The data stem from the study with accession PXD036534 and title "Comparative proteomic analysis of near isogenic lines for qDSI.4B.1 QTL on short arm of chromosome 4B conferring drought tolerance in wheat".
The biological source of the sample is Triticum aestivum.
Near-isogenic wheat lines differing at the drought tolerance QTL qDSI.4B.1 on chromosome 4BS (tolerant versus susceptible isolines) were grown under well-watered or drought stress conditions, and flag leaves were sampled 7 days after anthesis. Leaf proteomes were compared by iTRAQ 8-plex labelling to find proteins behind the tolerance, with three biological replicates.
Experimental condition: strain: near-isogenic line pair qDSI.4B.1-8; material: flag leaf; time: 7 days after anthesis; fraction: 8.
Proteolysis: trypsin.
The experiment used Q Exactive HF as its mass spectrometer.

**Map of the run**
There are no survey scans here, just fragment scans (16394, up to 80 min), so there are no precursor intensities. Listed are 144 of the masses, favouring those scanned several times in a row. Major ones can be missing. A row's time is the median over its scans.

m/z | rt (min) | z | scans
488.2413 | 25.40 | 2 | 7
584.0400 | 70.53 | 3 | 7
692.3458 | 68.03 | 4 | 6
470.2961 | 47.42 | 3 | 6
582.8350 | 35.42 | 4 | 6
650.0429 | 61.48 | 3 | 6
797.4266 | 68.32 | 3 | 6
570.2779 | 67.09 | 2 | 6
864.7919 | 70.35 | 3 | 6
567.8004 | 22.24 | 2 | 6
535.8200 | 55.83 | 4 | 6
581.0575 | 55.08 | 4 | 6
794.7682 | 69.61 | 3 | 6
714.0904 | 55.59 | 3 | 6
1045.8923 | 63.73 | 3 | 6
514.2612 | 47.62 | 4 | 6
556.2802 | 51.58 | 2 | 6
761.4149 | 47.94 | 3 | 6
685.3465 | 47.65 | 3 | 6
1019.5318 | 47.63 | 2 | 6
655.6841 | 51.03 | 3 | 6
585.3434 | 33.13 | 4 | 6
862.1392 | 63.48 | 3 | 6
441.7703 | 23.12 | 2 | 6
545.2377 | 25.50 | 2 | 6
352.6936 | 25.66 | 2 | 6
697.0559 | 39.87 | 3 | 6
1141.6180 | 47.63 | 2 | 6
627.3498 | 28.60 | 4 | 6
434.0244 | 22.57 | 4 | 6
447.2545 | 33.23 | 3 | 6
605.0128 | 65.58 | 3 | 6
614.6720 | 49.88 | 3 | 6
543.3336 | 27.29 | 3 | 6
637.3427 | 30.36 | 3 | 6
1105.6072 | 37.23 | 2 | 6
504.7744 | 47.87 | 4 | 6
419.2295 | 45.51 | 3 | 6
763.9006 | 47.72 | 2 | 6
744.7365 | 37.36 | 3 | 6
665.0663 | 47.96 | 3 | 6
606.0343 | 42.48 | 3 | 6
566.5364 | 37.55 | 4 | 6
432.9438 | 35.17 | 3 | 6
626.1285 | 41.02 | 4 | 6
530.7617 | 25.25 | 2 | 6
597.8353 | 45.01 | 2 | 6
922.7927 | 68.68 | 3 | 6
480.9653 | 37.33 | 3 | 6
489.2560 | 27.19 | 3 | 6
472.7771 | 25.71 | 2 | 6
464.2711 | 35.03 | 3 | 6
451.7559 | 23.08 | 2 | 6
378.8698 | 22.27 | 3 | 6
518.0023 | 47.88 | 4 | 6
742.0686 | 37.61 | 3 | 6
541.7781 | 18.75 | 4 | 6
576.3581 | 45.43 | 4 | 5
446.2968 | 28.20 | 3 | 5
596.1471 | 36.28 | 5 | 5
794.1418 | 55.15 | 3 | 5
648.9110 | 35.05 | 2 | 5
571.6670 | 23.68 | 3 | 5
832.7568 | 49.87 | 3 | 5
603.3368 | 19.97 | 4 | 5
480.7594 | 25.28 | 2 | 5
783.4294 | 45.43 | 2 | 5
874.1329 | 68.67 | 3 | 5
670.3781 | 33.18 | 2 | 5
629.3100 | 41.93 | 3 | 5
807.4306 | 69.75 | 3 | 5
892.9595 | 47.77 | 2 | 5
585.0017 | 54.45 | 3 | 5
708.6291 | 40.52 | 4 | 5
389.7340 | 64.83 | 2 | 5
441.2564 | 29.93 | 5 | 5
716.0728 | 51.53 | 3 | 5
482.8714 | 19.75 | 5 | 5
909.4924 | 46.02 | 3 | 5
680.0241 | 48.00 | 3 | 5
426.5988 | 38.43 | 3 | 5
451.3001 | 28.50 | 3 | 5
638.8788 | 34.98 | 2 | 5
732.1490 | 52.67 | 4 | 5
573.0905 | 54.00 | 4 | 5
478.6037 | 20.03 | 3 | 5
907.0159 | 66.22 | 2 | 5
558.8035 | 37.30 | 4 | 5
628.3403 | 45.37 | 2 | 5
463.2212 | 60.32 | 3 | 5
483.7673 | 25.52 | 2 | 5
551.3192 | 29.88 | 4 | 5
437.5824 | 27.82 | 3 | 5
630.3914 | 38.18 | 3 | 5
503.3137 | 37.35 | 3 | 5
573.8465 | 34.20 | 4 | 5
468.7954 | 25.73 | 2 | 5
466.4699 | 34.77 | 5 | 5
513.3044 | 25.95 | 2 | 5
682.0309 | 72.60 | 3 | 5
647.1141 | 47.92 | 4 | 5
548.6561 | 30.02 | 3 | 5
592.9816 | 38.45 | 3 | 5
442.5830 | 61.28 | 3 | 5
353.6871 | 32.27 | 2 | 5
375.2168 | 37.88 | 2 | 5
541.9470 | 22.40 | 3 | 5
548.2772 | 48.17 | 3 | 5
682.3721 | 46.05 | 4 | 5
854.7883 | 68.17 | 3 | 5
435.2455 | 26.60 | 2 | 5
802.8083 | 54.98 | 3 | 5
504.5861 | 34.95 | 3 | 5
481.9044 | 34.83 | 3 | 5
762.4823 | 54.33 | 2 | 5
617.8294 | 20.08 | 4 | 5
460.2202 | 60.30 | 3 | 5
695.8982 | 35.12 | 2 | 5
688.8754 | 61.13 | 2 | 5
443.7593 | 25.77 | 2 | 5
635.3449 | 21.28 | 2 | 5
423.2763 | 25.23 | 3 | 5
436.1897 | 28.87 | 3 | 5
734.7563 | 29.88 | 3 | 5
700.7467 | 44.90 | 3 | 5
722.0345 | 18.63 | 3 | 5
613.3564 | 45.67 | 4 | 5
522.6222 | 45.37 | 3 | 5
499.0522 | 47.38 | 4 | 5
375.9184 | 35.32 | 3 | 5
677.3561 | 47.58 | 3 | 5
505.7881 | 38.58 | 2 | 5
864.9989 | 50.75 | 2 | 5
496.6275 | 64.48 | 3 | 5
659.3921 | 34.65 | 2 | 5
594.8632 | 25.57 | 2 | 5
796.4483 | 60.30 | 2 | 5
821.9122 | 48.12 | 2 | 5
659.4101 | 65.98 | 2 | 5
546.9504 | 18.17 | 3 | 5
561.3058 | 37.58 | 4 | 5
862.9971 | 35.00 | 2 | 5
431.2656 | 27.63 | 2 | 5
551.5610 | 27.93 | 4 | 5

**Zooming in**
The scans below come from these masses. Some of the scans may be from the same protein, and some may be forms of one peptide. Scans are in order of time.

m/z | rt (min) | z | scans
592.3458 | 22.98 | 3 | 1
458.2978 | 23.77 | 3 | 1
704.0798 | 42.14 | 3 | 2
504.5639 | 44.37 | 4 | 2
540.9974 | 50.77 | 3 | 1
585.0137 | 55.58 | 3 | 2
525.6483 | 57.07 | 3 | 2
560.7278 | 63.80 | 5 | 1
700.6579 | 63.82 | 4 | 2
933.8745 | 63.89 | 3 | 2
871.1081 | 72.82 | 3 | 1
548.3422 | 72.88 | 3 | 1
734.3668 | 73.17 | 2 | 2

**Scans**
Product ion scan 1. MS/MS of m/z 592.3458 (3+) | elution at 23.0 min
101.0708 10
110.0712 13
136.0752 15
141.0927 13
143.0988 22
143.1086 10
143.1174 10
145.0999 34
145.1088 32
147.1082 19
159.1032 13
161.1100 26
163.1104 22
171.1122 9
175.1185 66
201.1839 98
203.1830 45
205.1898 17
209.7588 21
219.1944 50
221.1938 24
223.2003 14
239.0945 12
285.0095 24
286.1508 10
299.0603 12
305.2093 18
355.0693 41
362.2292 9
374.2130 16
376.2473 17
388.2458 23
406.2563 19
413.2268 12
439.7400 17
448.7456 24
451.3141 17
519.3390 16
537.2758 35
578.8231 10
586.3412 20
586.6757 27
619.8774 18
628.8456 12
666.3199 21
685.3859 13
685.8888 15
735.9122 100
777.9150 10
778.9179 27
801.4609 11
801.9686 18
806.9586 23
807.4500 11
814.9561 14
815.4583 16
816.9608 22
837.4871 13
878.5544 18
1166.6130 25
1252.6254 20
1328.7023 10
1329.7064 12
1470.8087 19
Peptide candidates:
- [iTRAQ8plex]-TLTGK[iTRAQ8plex]EYAQR, 99%
Protein: Prolyl endopeptidase (CFC21_111986, A0A9R1NFM8)
Ions assigned: 101.0708 immonium Q, 136.0752 immonium Y, 175.1185 y(1)+, 286.1508 y(2)-NH3+, 305.2093 intact tag, 374.2130 y(3)+, 406.2563 b(1)+, 519.3390 b(2)+, 537.2758 y(4)+, 586.3412 precursor-H2O+++, 586.6757 precursor-NH3+++, 619.8774 b(6)++, 628.8456 y(8)++, 666.3199 y(5)+, 685.3859 y(9)++, 685.8888 y(9)++ M+1

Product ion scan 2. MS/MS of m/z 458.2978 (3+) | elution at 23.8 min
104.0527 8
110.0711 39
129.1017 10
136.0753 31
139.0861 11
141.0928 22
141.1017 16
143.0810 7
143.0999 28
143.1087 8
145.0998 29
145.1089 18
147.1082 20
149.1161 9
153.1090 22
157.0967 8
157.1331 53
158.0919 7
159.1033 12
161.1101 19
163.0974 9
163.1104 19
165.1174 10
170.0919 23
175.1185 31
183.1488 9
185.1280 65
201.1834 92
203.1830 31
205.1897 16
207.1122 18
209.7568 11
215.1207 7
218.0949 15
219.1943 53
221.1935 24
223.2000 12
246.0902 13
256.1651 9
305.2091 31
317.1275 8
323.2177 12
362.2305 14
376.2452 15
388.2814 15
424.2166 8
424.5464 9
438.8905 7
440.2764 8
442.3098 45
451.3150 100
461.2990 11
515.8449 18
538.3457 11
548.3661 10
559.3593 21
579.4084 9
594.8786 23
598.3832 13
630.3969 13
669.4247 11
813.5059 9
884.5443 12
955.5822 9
Peptide candidates:
- LAASFK[iTRAQ8plex]K[iTRAQ8plex], 99%
Protein: protein disulfide-isomerase (CFC21_005932, A0A024FR44)
Ions assigned: 157.1331 a(2)+, 185.1280 b(2)+, 256.1651 b(3)+, 305.2091 intact tag, 442.3098 y(2)++, 451.3150 y(1)+, 515.8449 y(3)++, 559.3593 y(4)++, 594.8786 y(5)++, 630.3969 y(6)++

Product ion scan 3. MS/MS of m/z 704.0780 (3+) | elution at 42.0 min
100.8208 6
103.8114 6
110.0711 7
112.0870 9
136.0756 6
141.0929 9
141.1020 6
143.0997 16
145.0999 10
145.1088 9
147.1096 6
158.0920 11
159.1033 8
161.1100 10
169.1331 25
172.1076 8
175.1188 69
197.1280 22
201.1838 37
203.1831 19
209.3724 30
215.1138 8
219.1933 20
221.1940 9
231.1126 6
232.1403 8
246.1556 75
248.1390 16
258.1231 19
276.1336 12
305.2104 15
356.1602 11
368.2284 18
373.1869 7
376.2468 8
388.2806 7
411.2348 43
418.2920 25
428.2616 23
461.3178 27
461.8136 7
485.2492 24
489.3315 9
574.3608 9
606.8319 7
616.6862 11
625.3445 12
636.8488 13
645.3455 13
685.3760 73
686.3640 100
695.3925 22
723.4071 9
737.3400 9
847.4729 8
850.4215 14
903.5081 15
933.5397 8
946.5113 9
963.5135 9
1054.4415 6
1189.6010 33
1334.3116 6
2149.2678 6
Peptide candidates:
- [iTRAQ8plex]-LAK[iTRAQ8plex]PEILSSTTDAR, 99%
Protein: N-acyl-aliphatic-L-amino acid amidohydrolase (CFC21_101702, A0A9R1M460)
Ions assigned: 112.0870 immonium R-NH3, 158.0920 y(1)-NH3+, 175.1188 y(1)+, 246.1556 y(2)+, 305.2104 intact tag, 418.2920 b(1)+, 461.3178 b(3)++, 489.3315 b(2)+, 574.3608 b(5)++, 737.3400 y(7)+, 850.4215 y(8)+, 963.5135 y(9)+, 1189.6010 y(11)+

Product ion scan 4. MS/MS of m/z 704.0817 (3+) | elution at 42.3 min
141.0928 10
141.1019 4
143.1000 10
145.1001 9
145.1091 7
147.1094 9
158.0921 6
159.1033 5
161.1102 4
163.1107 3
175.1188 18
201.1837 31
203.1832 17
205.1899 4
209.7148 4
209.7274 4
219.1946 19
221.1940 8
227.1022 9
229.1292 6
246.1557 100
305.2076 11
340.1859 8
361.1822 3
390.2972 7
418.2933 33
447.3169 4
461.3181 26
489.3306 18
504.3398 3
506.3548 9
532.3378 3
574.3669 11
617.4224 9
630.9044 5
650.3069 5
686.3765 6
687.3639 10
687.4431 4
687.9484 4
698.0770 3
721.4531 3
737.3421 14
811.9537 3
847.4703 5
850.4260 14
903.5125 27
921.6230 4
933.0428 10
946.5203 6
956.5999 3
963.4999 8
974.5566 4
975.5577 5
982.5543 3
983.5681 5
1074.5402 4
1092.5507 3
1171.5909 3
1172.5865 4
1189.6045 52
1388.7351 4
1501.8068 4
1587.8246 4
The same precursor as scan 3 and at about the same time. The peaks in common include that scan's b(3)++, b(5)++, y(1)+, y(2)+, y(7)+, y(8)+, y(9)+ and y(11)+.
Peptide candidates:
- [iTRAQ8plex]-LAK[iTRAQ8plex]PEILSSTTDAR, 99%
Protein: N-acyl-aliphatic-L-amino acid amidohydrolase (CFC21_101702, A0A9R1M460)
Ions assigned: 158.0921 y(1)-NH3+, 175.1188 y(1)+, 227.1022 internal PE, 229.1292 y(2)-NH3+, 246.1557 y(2)+, 340.1859 internal PEI, 361.1822 y(3)+, 390.2972 a(1)+, 418.2933 b(1)+, 461.3181 b(3)++, 489.3306 b(2)+, 504.3398 internal AK[iTRAQ8plex], 574.3669 b(5)++, 630.9044 b(6)++, 650.3069 y(6)+, 687.4431 b(7)++, 687.9484 b(7)++ M+1, 698.0770 precursor-H2O+++, 737.3421 y(7)+, 850.4260 y(8)+, 921.6230 b(3)+, 933.0428 b(12)++, 963.4999 y(9)+, 1074.5402 y(10)-H2O+, 1092.5507 y(10)+, 1171.5909 y(11)-H2O+, 1172.5865 y(11)-NH3+, 1189.6045 y(11)+

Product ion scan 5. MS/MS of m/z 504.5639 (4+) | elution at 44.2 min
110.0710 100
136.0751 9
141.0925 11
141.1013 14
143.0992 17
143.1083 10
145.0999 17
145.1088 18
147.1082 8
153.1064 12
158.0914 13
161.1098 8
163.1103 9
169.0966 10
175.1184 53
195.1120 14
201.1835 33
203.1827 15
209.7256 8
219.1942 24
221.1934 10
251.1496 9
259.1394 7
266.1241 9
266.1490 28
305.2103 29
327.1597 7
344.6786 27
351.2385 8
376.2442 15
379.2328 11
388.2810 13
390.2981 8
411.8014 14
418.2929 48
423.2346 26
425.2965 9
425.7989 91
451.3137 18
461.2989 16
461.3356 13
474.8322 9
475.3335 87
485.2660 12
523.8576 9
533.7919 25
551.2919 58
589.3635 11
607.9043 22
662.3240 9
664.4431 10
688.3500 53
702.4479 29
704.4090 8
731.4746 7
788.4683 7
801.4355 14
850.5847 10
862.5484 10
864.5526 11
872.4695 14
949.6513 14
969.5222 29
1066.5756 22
Peptide candidates:
- [iTRAQ8plex]-LK[iTRAQ8plex]VPPALHQFTR, 99%
Protein: 60S ribosomal protein L7a (CFC21_066623, A0A9R1H6G3)
Ions assigned: 110.0710 immonium H, 141.1013 internal PA-CO, 158.0914 y(1)-NH3+, 169.0966 internal PA, 175.1184 y(1)+, 195.1120 internal PP, 251.1496 internal LH, 259.1394 y(2)-NH3+, 266.1241 internal HQ, 266.1490 internal PPA, 305.2103 intact tag, 344.6786 y(5)++, 379.2328 internal PPAL, 390.2981 a(1)+, 418.2929 b(1)+, 423.2346 y(3)+, 425.7989 b(2)++, 475.3335 b(3)++, 485.2660 y(8)++, 523.8576 b(4)++, 533.7919 y(9)++, 551.2919 y(4)+, 607.9043 b(6)++, 664.4431 b(7)++, 688.3500 y(5)+, 801.4355 y(6)+, 850.5847 b(2)+, 872.4695 y(7)+, 949.6513 b(3)+, 969.5222 y(8)+, 1066.5756 y(9)+

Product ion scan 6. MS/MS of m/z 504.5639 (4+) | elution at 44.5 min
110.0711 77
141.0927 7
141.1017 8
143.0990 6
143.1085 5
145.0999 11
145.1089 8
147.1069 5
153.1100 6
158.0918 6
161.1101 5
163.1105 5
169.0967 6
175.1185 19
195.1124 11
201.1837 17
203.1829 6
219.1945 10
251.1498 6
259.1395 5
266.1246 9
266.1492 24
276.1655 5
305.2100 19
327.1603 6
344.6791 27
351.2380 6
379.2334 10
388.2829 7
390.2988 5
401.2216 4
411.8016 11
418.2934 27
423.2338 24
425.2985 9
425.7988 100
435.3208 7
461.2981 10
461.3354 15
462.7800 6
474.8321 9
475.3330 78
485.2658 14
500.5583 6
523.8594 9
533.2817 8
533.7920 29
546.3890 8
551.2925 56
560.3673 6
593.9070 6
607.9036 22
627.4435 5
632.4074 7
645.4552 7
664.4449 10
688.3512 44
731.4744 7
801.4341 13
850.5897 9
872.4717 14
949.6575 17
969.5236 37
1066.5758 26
The same precursor as scan 5 and at about the same time. Recurring here: scan 5's y(5)+, y(5)++, y(6)+, y(7)+, y(8)+, y(8)++, y(9)+ and y(9)++.
Peptide candidates:
- [iTRAQ8plex]-LK[iTRAQ8plex]VPPALHQFTR, 99%
Protein: 60S ribosomal protein L7a (CFC21_066623, A0A9R1H6G3)
Ions assigned: 110.0711 immonium H, 141.1017 internal PA-CO, 158.0918 y(1)-NH3+, 169.0967 internal PA, 175.1185 y(1)+, 195.1124 internal PP, 251.1498 internal LH, 259.1395 y(2)-NH3+, 266.1246 internal HQ, 266.1492 internal PPA, 276.1655 y(2)+, 305.2100 intact tag, 344.6791 y(5)++, 379.2334 internal PPAL, 390.2988 a(1)+, 401.2216 y(6)++, 418.2934 b(1)+, 423.2338 y(3)+, 425.7988 b(2)++, 475.3330 b(3)++, 485.2658 y(8)++, 523.8594 b(4)++, 533.2817 y(4)-H2O+, 533.7920 y(9)++, 551.2925 y(4)+, 607.9036 b(6)++, 664.4449 b(7)++, 688.3512 y(5)+, 801.4341 y(6)+, 850.5897 b(2)+, 872.4717 y(7)+, 949.6575 b(3)+, 969.5236 y(8)+, 1066.5758 y(9)+

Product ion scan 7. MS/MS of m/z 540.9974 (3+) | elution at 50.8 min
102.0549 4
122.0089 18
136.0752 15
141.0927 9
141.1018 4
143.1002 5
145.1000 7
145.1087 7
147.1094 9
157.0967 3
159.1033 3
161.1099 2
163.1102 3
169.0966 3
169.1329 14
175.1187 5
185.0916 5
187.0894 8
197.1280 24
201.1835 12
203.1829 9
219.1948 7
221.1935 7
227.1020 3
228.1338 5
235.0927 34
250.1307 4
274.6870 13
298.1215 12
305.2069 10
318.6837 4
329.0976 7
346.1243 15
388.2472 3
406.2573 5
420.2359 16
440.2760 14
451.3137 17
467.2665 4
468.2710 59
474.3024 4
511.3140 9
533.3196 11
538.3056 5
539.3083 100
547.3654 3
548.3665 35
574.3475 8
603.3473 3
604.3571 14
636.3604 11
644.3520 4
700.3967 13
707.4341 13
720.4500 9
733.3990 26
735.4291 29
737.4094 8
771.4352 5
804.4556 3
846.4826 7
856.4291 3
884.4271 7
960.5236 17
Peptide candidates:
- [iTRAQ8plex]-DIAELNLPK[iTRAQ8plex], 99%
Protein: RUB1-conjugating enzyme (Q7XYE8)
Ions assigned: 102.0549 immonium E, 274.6870 y(2)++, 388.2472 y(4)++, 420.2359 b(1)+, 451.3137 y(1)+, 533.3196 b(2)+, 548.3665 y(2)+, 604.3571 b(3)+, 733.3990 b(4)+, 846.4826 b(5)+, 960.5236 b(6)+

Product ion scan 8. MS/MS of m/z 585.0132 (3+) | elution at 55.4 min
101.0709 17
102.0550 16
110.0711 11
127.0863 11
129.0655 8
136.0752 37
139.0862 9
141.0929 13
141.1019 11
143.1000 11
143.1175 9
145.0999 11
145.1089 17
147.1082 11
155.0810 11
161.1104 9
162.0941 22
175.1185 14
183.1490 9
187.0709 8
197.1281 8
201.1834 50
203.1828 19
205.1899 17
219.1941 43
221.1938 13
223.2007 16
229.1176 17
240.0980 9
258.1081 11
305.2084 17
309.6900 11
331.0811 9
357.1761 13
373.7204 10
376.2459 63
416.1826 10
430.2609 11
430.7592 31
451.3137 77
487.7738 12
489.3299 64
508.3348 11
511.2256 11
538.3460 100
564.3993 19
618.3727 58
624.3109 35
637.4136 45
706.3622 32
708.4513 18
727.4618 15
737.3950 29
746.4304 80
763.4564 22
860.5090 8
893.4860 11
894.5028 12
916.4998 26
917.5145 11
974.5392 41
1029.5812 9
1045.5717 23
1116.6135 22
Peptide candidates:
- [iTRAQ8plex]-ALEQLDAAVSK[iTRAQ8plex], 99%
Protein: Superoxide dismutase (SOD3.2, A0A3B6B7I2)
Ions assigned: 101.0709 immonium Q, 102.0550 immonium E, 187.0709 internal DA, 229.1176 internal LD, 240.0980 internal EQ-H2O, 258.1081 internal EQ, 305.2084 intact tag, 357.1761 internal QLD, 376.2459 b(1)+, 451.3137 y(1)+, 489.3299 b(2)+, 538.3460 y(2)+, 618.3727 b(3)+, 637.4136 y(3)+, 708.4513 y(4)+, 746.4304 b(4)+, 894.5028 y(6)+, 974.5392 b(6)+, 1045.5717 b(7)+, 1116.6135 b(8)+

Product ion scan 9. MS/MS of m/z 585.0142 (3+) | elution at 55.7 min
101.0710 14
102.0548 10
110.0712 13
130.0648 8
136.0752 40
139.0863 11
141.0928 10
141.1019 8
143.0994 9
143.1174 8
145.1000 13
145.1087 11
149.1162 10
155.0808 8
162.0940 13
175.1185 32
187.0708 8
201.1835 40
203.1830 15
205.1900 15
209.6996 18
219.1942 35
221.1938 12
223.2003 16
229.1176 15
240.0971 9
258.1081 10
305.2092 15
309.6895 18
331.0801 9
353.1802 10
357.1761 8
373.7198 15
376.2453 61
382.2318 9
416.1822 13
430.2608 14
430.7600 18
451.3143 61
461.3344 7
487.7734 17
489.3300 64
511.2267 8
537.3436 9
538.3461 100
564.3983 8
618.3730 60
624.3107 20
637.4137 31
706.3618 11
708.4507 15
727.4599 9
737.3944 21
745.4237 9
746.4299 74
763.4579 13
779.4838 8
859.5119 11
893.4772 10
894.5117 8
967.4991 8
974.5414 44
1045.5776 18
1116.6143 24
The same precursor as scan 8 and at about the same time. Shared peaks include that scan's b(6)+, b(7)+, b(8)+, y(1)+, y(2)+, y(3)+, y(4)+ and y(6)+.
Peptide candidates:
- [iTRAQ8plex]-ALEQLDAAVSK[iTRAQ8plex], 99%
Protein: Superoxide dismutase (SOD3.2, A0A3B6B7I2)
Ions assigned: 101.0710 immonium Q, 102.0548 immonium E, 187.0708 internal DA, 229.1176 internal LD, 240.0971 internal EQ-H2O, 258.1081 internal EQ, 305.2092 intact tag, 357.1761 internal QLD, 376.2453 b(1)+, 451.3143 y(1)+, 461.3344 a(2)+, 489.3300 b(2)+, 538.3461 y(2)+, 618.3730 b(3)+, 637.4137 y(3)+, 708.4507 y(4)+, 746.4299 b(4)+, 779.4838 y(5)+, 859.5119 b(5)+, 894.5117 y(6)+, 974.5414 b(6)+, 1045.5776 b(7)+, 1116.6143 b(8)+

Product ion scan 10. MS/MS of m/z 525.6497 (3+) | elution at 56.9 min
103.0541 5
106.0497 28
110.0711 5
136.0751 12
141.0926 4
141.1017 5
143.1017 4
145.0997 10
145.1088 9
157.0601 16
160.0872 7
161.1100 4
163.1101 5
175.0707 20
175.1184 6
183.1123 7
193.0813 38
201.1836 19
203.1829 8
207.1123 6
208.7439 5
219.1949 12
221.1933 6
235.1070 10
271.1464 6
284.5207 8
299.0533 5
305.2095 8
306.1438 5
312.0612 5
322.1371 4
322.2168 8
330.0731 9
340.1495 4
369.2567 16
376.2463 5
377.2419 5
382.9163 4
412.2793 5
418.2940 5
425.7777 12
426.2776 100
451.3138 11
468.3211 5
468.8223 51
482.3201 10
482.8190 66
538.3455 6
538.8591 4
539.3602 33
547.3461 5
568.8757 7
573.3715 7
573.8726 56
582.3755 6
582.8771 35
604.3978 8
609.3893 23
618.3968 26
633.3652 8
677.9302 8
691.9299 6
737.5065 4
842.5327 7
Peptide candidates:
- [iTRAQ8plex]-K[iTRAQ8plex]NILSAFSS, 99%
Protein: protein disulfide-isomerase (CFC21_005932, A0A024FR44)
Ions assigned: 106.0497 y(1)+, 175.0707 y(2)-H2O+, 193.0813 y(2)+, 207.1123 internal FS-CO, 235.1070 internal FS, 305.2095 intact tag, 306.1438 internal SAF, 322.1371 y(3)-H2O+, 340.1495 y(3)+, 369.2567 b(1)++, 426.2776 b(2)++, 482.8190 b(3)++, 539.3602 b(4)++, 573.8726 b(5)-H2O++, 582.8771 b(5)++, 609.3893 b(6)-H2O++, 618.3968 b(6)++, 691.9299 b(7)++, 737.5065 b(1)+

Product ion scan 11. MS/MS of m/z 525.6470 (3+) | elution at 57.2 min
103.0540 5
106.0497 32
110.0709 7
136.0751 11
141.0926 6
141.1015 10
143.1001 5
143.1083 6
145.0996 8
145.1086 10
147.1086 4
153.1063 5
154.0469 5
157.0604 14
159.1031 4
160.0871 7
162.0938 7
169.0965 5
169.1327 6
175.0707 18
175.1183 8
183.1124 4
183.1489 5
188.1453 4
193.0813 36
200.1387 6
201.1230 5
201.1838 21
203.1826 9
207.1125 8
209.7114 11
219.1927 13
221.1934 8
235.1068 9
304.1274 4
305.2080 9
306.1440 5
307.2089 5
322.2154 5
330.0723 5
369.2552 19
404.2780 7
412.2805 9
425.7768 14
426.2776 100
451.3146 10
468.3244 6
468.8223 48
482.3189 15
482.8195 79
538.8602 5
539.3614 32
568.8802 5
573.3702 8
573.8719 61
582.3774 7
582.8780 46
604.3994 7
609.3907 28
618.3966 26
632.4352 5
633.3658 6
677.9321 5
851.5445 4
The same precursor as scan 10 and at about the same time. The peaks in common include scan 10's b(1)++, b(2)++, b(3)++, b(4)++, b(5)++, b(6)++, y(1)+ and y(2)+.
Peptide candidates:
- [iTRAQ8plex]-K[iTRAQ8plex]NILSAFSS, 99%
Protein: protein disulfide-isomerase (CFC21_005932, A0A024FR44)
Ions assigned: 106.0497 y(1)+, 175.0707 y(2)-H2O+, 183.1124 internal LS-H2O, 193.0813 y(2)+, 201.1230 internal LS, 207.1125 internal FS-CO, 235.1068 internal FS, 305.2080 intact tag, 306.1440 internal SAF, 369.2552 b(1)++, 426.2776 b(2)++, 482.8195 b(3)++, 539.3614 b(4)++, 573.8719 b(5)-H2O++, 582.8780 b(5)++, 609.3907 b(6)-H2O++, 618.3966 b(6)++, 851.5445 b(2)+

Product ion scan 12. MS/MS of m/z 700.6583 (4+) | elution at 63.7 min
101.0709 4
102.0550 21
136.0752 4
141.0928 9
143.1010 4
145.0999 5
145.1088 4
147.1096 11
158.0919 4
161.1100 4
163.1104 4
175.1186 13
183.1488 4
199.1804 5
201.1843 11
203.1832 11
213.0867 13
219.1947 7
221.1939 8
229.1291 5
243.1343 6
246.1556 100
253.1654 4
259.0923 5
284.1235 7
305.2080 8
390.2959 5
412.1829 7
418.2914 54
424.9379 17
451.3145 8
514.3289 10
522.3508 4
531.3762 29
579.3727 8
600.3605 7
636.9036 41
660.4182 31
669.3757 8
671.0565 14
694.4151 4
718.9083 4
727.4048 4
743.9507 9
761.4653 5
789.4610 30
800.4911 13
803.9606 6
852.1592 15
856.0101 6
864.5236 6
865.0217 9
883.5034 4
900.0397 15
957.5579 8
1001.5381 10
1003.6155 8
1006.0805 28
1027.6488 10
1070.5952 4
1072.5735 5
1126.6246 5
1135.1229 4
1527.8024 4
Peptide candidates:
- [iTRAQ8plex]-LLEEPDAQLVDIRPLK[iTRAQ8plex]DAR, 99%
Protein: Protein THYLAKOID RHODANESE-LIKE, chloroplastic (LOC123063127, A0A3B6ENX2)
Ions assigned: 101.0709 immonium Q, 102.0550 immonium E, 158.0919 y(1)-NH3+, 175.1186 y(1)+, 213.0867 internal PD, 229.1291 y(2)-NH3+, 243.1343 internal LE, 246.1556 y(2)+, 259.0923 internal EE, 284.1235 internal PDA, 390.2959 a(1)+, 412.1829 internal PDAQ, 418.2914 b(1)+, 424.9379 y(8)+++, 531.3762 b(2)+, 600.3605 y(13)+++, 636.9036 y(8)++, 660.4182 b(3)+, 671.0565 y(15)+++, 694.4151 y(9)++, 743.9507 y(10)++, 761.4653 a(4)+, 789.4610 b(4)+, 800.4911 y(11)++, 852.1592 b(17)+++, 856.0101 y(12)-NH3++, 864.5236 y(12)++, 865.0217 y(12)++ M+1, 900.0397 y(13)++, 957.5579 y(14)++, 1001.5381 b(6)+, 1003.6155 y(6)+, 1006.0805 y(15)++, 1070.5952 y(16)++, 1072.5735 b(7)+, 1126.6246 y(17)-NH3++, 1135.1229 y(17)++, 1527.8024 b(11)+

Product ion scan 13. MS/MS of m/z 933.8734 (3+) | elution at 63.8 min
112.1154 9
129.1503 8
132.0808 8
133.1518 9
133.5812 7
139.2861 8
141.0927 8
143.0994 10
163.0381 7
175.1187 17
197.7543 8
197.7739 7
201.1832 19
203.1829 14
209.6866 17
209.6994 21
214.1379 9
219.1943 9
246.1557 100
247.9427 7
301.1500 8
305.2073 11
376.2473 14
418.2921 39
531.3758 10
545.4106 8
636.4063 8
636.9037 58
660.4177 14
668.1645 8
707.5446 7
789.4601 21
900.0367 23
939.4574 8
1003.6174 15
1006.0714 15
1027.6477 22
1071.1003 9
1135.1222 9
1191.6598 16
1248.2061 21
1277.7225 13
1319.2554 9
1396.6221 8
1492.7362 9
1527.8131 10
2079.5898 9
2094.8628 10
The same neutral mass as scan 12, in a different charge state and at about the same time. Shared peaks include that scan's b(11)+, y(1)+, y(2)+, y(6)+, y(8)++, y(13)++, y(15)++ and y(17)++.
Peptide candidates:
- [iTRAQ8plex]-LLEEPDAQLVDIRPLK[iTRAQ8plex]DAR, 99%
Protein: Protein THYLAKOID RHODANESE-LIKE, chloroplastic (LOC123063127, A0A3B6ENX2)
Ions assigned: 175.1187 y(1)+, 246.1557 y(2)+, 418.2921 b(1)+, 531.3758 b(2)+, 636.9037 y(8)++, 660.4177 b(3)+, 789.4601 b(4)+, 900.0367 y(13)++, 1003.6174 y(6)+, 1006.0714 y(15)++, 1135.1222 y(17)++, 1191.6598 y(18)++, 1277.7225 b(17)++, 1527.8131 b(11)+

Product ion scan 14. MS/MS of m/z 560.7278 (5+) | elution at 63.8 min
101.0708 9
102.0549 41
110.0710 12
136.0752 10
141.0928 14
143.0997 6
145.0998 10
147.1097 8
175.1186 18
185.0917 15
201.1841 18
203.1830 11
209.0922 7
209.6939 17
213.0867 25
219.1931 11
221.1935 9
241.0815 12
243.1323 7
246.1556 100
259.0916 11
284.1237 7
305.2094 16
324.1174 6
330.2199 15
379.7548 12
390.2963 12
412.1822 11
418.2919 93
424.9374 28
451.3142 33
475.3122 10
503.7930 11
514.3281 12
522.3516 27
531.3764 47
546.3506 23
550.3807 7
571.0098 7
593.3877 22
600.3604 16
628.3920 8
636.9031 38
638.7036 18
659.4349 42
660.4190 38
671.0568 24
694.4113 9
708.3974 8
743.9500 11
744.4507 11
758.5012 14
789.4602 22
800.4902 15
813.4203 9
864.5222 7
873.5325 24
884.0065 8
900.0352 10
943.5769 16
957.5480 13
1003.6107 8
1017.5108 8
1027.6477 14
The same neutral mass as scan 12, at another charge and at about the same time. Shared peaks include that scan's y(9)++, y(10)++, y(11)++, y(12)++, y(13)++, y(13)+++, y(14)++ and y(15)+++.
Peptide candidates:
- [iTRAQ8plex]-LLEEPDAQLVDIRPLK[iTRAQ8plex]DAR, 99%
Protein: Protein THYLAKOID RHODANESE-LIKE, chloroplastic (LOC123063127, A0A3B6ENX2)
Ions assigned: 101.0708 immonium Q, 102.0549 immonium E, 175.1186 y(1)+, 185.0917 internal PD-CO, 213.0867 internal PD, 241.0815 internal EE-H2O, 243.1323 internal LE, 246.1556 y(2)+, 259.0916 internal EE, 284.1237 internal PDA, 305.2094 intact tag, 390.2963 a(1)+, 412.1822 internal PDAQ, 418.2919 b(1)+, 424.9374 y(8)+++, 531.3764 b(2)+, 600.3604 y(13)+++, 628.3920 y(8)-NH3++, 636.9031 y(8)++, 638.7036 y(14)+++, 660.4190 b(3)+, 671.0568 y(15)+++, 694.4113 y(9)++, 743.9500 y(10)++, 744.4507 y(10)++ M+1, 789.4602 b(4)+, 800.4902 y(11)++, 864.5222 y(12)++, 900.0352 y(13)++, 957.5480 y(14)++, 1003.6107 y(6)+
Likely interfering peptide: [iTRAQ8plex]-AVALVGQFAAK[iTRAQ8plex] [z=3] - 451.3142 y(1)+, 475.3122 b(2)+, 522.3516 y(2)+, 546.3506 b(3)+, 593.3877 y(3)+, 659.4349 b(4)+, 758.5012 b(5)+, 943.5769 b(7)+

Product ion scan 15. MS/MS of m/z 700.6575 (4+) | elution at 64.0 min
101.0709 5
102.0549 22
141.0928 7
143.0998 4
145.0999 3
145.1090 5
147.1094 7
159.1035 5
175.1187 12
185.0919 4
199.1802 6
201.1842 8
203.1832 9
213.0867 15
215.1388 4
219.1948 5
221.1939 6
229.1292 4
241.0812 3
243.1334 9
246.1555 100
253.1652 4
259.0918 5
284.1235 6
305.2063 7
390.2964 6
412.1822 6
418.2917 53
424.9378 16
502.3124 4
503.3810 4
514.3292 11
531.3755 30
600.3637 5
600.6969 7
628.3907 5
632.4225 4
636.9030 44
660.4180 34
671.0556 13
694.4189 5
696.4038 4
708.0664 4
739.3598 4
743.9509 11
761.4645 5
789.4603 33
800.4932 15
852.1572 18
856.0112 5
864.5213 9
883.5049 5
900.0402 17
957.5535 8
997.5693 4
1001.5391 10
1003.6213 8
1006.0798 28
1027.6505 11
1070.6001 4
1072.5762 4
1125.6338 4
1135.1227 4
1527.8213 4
Same neutral mass as scan 14, at another charge and at about the same time. Recurring here: scan 14's y(9)++, y(10)++, y(11)++, y(12)++, y(13)++, y(13)+++, y(14)++ and y(15)+++.
Peptide candidates:
- [iTRAQ8plex]-LLEEPDAQLVDIRPLK[iTRAQ8plex]DAR, 99%
Protein: Protein THYLAKOID RHODANESE-LIKE, chloroplastic (LOC123063127, A0A3B6ENX2)
Ions assigned: 101.0709 immonium Q, 102.0549 immonium E, 175.1187 y(1)+, 185.0919 internal PD-CO, 213.0867 internal PD, 215.1388 internal LE-CO, 229.1292 y(2)-NH3+, 241.0812 internal EE-H2O, 243.1334 internal LE, 246.1555 y(2)+, 259.0918 internal EE, 284.1235 internal PDA, 390.2964 a(1)+, 412.1822 internal PDAQ, 418.2917 b(1)+, 424.9378 y(8)+++, 502.3124 y(6)++, 503.3810 a(2)+, 531.3755 b(2)+, 600.3637 y(13)+++, 600.6969 y(13)+++ M+1, 628.3907 y(8)-NH3++, 632.4225 a(3)+, 636.9030 y(8)++, 660.4180 b(3)+, 671.0556 y(15)+++, 694.4189 y(9)++, 696.4038 precursor-NH3++++, 743.9509 y(10)++, 761.4645 a(4)+, 789.4603 b(4)+, 800.4932 y(11)++, 852.1572 b(17)+++, 856.0112 y(12)-NH3++, 864.5213 y(12)++, 900.0402 y(13)++, 957.5535 y(14)++, 997.5693 y(15)-NH3++, 1001.5391 b(6)+, 1003.6213 y(6)+, 1006.0798 y(15)++, 1070.6001 y(16)++, 1072.5762 b(7)+, 1135.1227 y(17)++, 1527.8213 b(11)+

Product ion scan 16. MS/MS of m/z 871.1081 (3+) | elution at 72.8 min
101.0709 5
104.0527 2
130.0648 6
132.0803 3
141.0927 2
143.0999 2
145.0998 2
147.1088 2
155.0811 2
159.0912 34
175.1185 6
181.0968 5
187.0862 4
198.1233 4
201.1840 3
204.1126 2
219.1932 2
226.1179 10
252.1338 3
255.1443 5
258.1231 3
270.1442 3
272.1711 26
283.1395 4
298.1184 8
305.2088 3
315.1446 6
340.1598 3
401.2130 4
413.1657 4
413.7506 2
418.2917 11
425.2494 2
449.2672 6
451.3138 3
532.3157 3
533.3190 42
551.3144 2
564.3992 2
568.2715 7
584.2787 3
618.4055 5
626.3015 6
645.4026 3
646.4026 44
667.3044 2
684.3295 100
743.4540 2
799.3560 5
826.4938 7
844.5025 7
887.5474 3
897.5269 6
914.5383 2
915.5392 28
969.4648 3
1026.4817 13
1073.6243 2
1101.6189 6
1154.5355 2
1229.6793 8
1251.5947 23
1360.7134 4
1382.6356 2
Peptide candidates:
- [iTRAQ8plex]-IDIPTAWQMPQGGIDPGEEPR, 99%
Protein: Nudix hydrolase domain-containing protein (LOC123055274, A0A3B6DNB2)
Ions assigned: 101.0709 immonium Q, 104.0527 immonium M, 155.0811 internal PG, 159.0912 immonium W, 175.1185 y(1)+, 198.1233 internal PQ-CO, 226.1179 internal PQ, 252.1338 internal PTA-H2O, 255.1443 y(2)-NH3+, 258.1231 internal AW, 270.1442 internal PTA, 272.1711 y(2)+, 283.1395 internal PQG, 305.2088 intact tag, 315.1446 internal WQ, 340.1598 internal PQGG, 401.2130 y(3)+, 413.1657 internal PGEE, 418.2917 b(1)+, 533.3190 b(2)+, 568.2715 internal PQGGID, 584.2787 internal PTAWQ, 618.4055 a(3)+, 626.3015 y(12)++, 646.4026 b(3)+, 667.3044 y(6)-NH3+, 684.3295 y(6)+, 743.4540 b(4)+, 799.3560 y(7)+, 826.4938 b(5)-H2O+, 844.5025 b(5)+, 887.5474 a(6)+, 897.5269 b(6)-H2O+, 915.5392 b(6)+, 969.4648 y(9)+, 1026.4817 y(10)+, 1073.6243 a(7)+, 1101.6189 b(7)+, 1154.5355 y(11)+, 1229.6793 b(8)+, 1251.5947 y(12)+, 1360.7134 b(9)+, 1382.6356 y(13)+

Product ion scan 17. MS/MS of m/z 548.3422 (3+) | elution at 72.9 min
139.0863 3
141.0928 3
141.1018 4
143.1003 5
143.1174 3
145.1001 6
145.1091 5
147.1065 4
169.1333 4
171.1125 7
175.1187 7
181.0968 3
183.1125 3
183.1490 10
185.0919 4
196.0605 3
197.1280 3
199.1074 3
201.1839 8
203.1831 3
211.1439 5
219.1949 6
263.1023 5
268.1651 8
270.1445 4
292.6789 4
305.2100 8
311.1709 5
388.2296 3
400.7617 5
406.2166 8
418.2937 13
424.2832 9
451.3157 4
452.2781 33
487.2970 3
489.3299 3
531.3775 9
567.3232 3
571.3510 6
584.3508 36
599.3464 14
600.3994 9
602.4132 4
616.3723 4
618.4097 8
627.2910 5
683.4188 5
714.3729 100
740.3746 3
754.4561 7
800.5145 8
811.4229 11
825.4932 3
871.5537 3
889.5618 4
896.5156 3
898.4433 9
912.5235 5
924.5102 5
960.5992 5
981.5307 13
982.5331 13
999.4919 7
Peptide candidates:
- [iTRAQ8plex]-LLSLSAAVPVNVR, 99%
Protein: DUF7906 domain-containing protein (LOC123165134, A0A3B6SNW5)
Ions assigned: 175.1187 y(1)+, 268.1651 internal AVP, 292.6789 y(5)++, 305.2100 intact tag, 311.1709 internal PVN, 388.2296 y(3)+, 418.2937 b(1)+, 487.2970 y(4)+, 531.3775 b(2)+, 567.3232 y(5)-NH3+, 584.3508 y(5)+, 600.3994 b(3)-H2O+, 618.4097 b(3)+, 683.4188 y(6)+, 754.4561 y(7)+, 800.5145 b(5)-H2O+, 825.4932 y(8)+, 871.5537 b(6)-H2O+, 889.5618 b(6)+, 912.5235 y(9)+, 960.5992 b(7)+

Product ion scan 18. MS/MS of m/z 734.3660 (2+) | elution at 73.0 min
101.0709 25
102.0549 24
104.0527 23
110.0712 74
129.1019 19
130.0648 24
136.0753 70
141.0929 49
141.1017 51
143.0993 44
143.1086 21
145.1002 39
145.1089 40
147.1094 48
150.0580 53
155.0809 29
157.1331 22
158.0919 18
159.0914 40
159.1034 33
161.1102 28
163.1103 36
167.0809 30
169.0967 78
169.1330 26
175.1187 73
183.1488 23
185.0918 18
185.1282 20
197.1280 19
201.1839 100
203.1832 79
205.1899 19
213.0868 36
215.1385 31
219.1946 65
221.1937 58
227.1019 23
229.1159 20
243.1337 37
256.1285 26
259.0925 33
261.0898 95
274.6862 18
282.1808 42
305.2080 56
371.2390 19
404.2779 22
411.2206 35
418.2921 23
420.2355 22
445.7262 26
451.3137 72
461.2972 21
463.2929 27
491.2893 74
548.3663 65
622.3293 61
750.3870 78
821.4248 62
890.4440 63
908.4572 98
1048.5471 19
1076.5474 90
Peptide candidates:
- [iTRAQ8plex]-WMQASPALEM, 99%
Protein: Agenet domain-containing protein (LOC123110296, A0A3B5YSX9)
Ions assigned: 101.0709 immonium Q, 102.0549 immonium E, 104.0527 immonium M, 150.0580 y(1)+, 159.0914 immonium W, 256.1285 internal ASP, 261.0898 y(2)-H2O+, 282.1808 internal PAL, 411.2206 internal PALE, 463.2929 a(1)+, 491.2893 b(1)+, 622.3293 b(2)+, 750.3870 b(3)+, 821.4248 b(4)+, 890.4440 b(5)-H2O+, 908.4572 b(5)+, 1048.5471 a(7)+, 1076.5474 b(7)+

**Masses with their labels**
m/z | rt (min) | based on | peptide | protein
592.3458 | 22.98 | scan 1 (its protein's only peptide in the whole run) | [iTRAQ8plex]-TLTGK[iTRAQ8plex]EYAQR | Prolyl endopeptidase (A0A9R1NFM8) (rests on one peptide)
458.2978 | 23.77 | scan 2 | LAASFK[iTRAQ8plex]K[iTRAQ8plex] | protein disulfide-isomerase (A0A024FR44)
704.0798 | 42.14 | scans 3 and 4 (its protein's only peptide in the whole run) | [iTRAQ8plex]-LAK[iTRAQ8plex]PEILSSTTDAR | N-acyl-aliphatic-L-amino acid amidohydrolase (A0A9R1M460) (rests on one peptide)
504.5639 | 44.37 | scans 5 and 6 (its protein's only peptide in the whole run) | [iTRAQ8plex]-LK[iTRAQ8plex]VPPALHQFTR | 60S ribosomal protein L7a (A0A9R1H6G3) (rests on one peptide)
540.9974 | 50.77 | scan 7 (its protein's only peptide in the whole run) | [iTRAQ8plex]-DIAELNLPK[iTRAQ8plex] | RUB1-conjugating enzyme (Q7XYE8) (rests on one peptide)
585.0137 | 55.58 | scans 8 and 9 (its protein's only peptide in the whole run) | [iTRAQ8plex]-ALEQLDAAVSK[iTRAQ8plex] | SOD3.2 (rests on one peptide)
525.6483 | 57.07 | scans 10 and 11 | [iTRAQ8plex]-K[iTRAQ8plex]NILSAFSS | protein disulfide-isomerase (A0A024FR44)
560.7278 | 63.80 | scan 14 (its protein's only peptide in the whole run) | [iTRAQ8plex]-LLEEPDAQLVDIRPLK[iTRAQ8plex]DAR | Protein THYLAKOID RHODANESE-LIKE, chloroplastic (A0A3B6ENX2) (rests on one peptide)
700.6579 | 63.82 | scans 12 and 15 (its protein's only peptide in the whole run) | [iTRAQ8plex]-LLEEPDAQLVDIRPLK[iTRAQ8plex]DAR | Protein THYLAKOID RHODANESE-LIKE, chloroplastic (A0A3B6ENX2) (rests on one peptide)
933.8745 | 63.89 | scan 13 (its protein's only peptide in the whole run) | [iTRAQ8plex]-LLEEPDAQLVDIRPLK[iTRAQ8plex]DAR | Protein THYLAKOID RHODANESE-LIKE, chloroplastic (A0A3B6ENX2) (rests on one peptide)
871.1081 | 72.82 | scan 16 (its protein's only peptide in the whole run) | [iTRAQ8plex]-IDIPTAWQMPQGGIDPGEEPR | Nudix hydrolase domain-containing protein (A0A3B6DNB2) (rests on one peptide)
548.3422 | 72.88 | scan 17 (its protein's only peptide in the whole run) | [iTRAQ8plex]-LLSLSAAVPVNVR | DUF7906 domain-containing protein (A0A3B6SNW5) (rests on one peptide)
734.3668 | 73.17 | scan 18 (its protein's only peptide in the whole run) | [iTRAQ8plex]-WMQASPALEM | Agenet domain-containing protein (A0A3B5YSX9) (rests on one peptide)

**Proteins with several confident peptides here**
- Scans 2, 10 and 11: 2 peptides of protein disulfide-isomerase (CFC21_005932, A0A024FR44). These scans cover residues 73-79 and 359-367 of its 367 residues.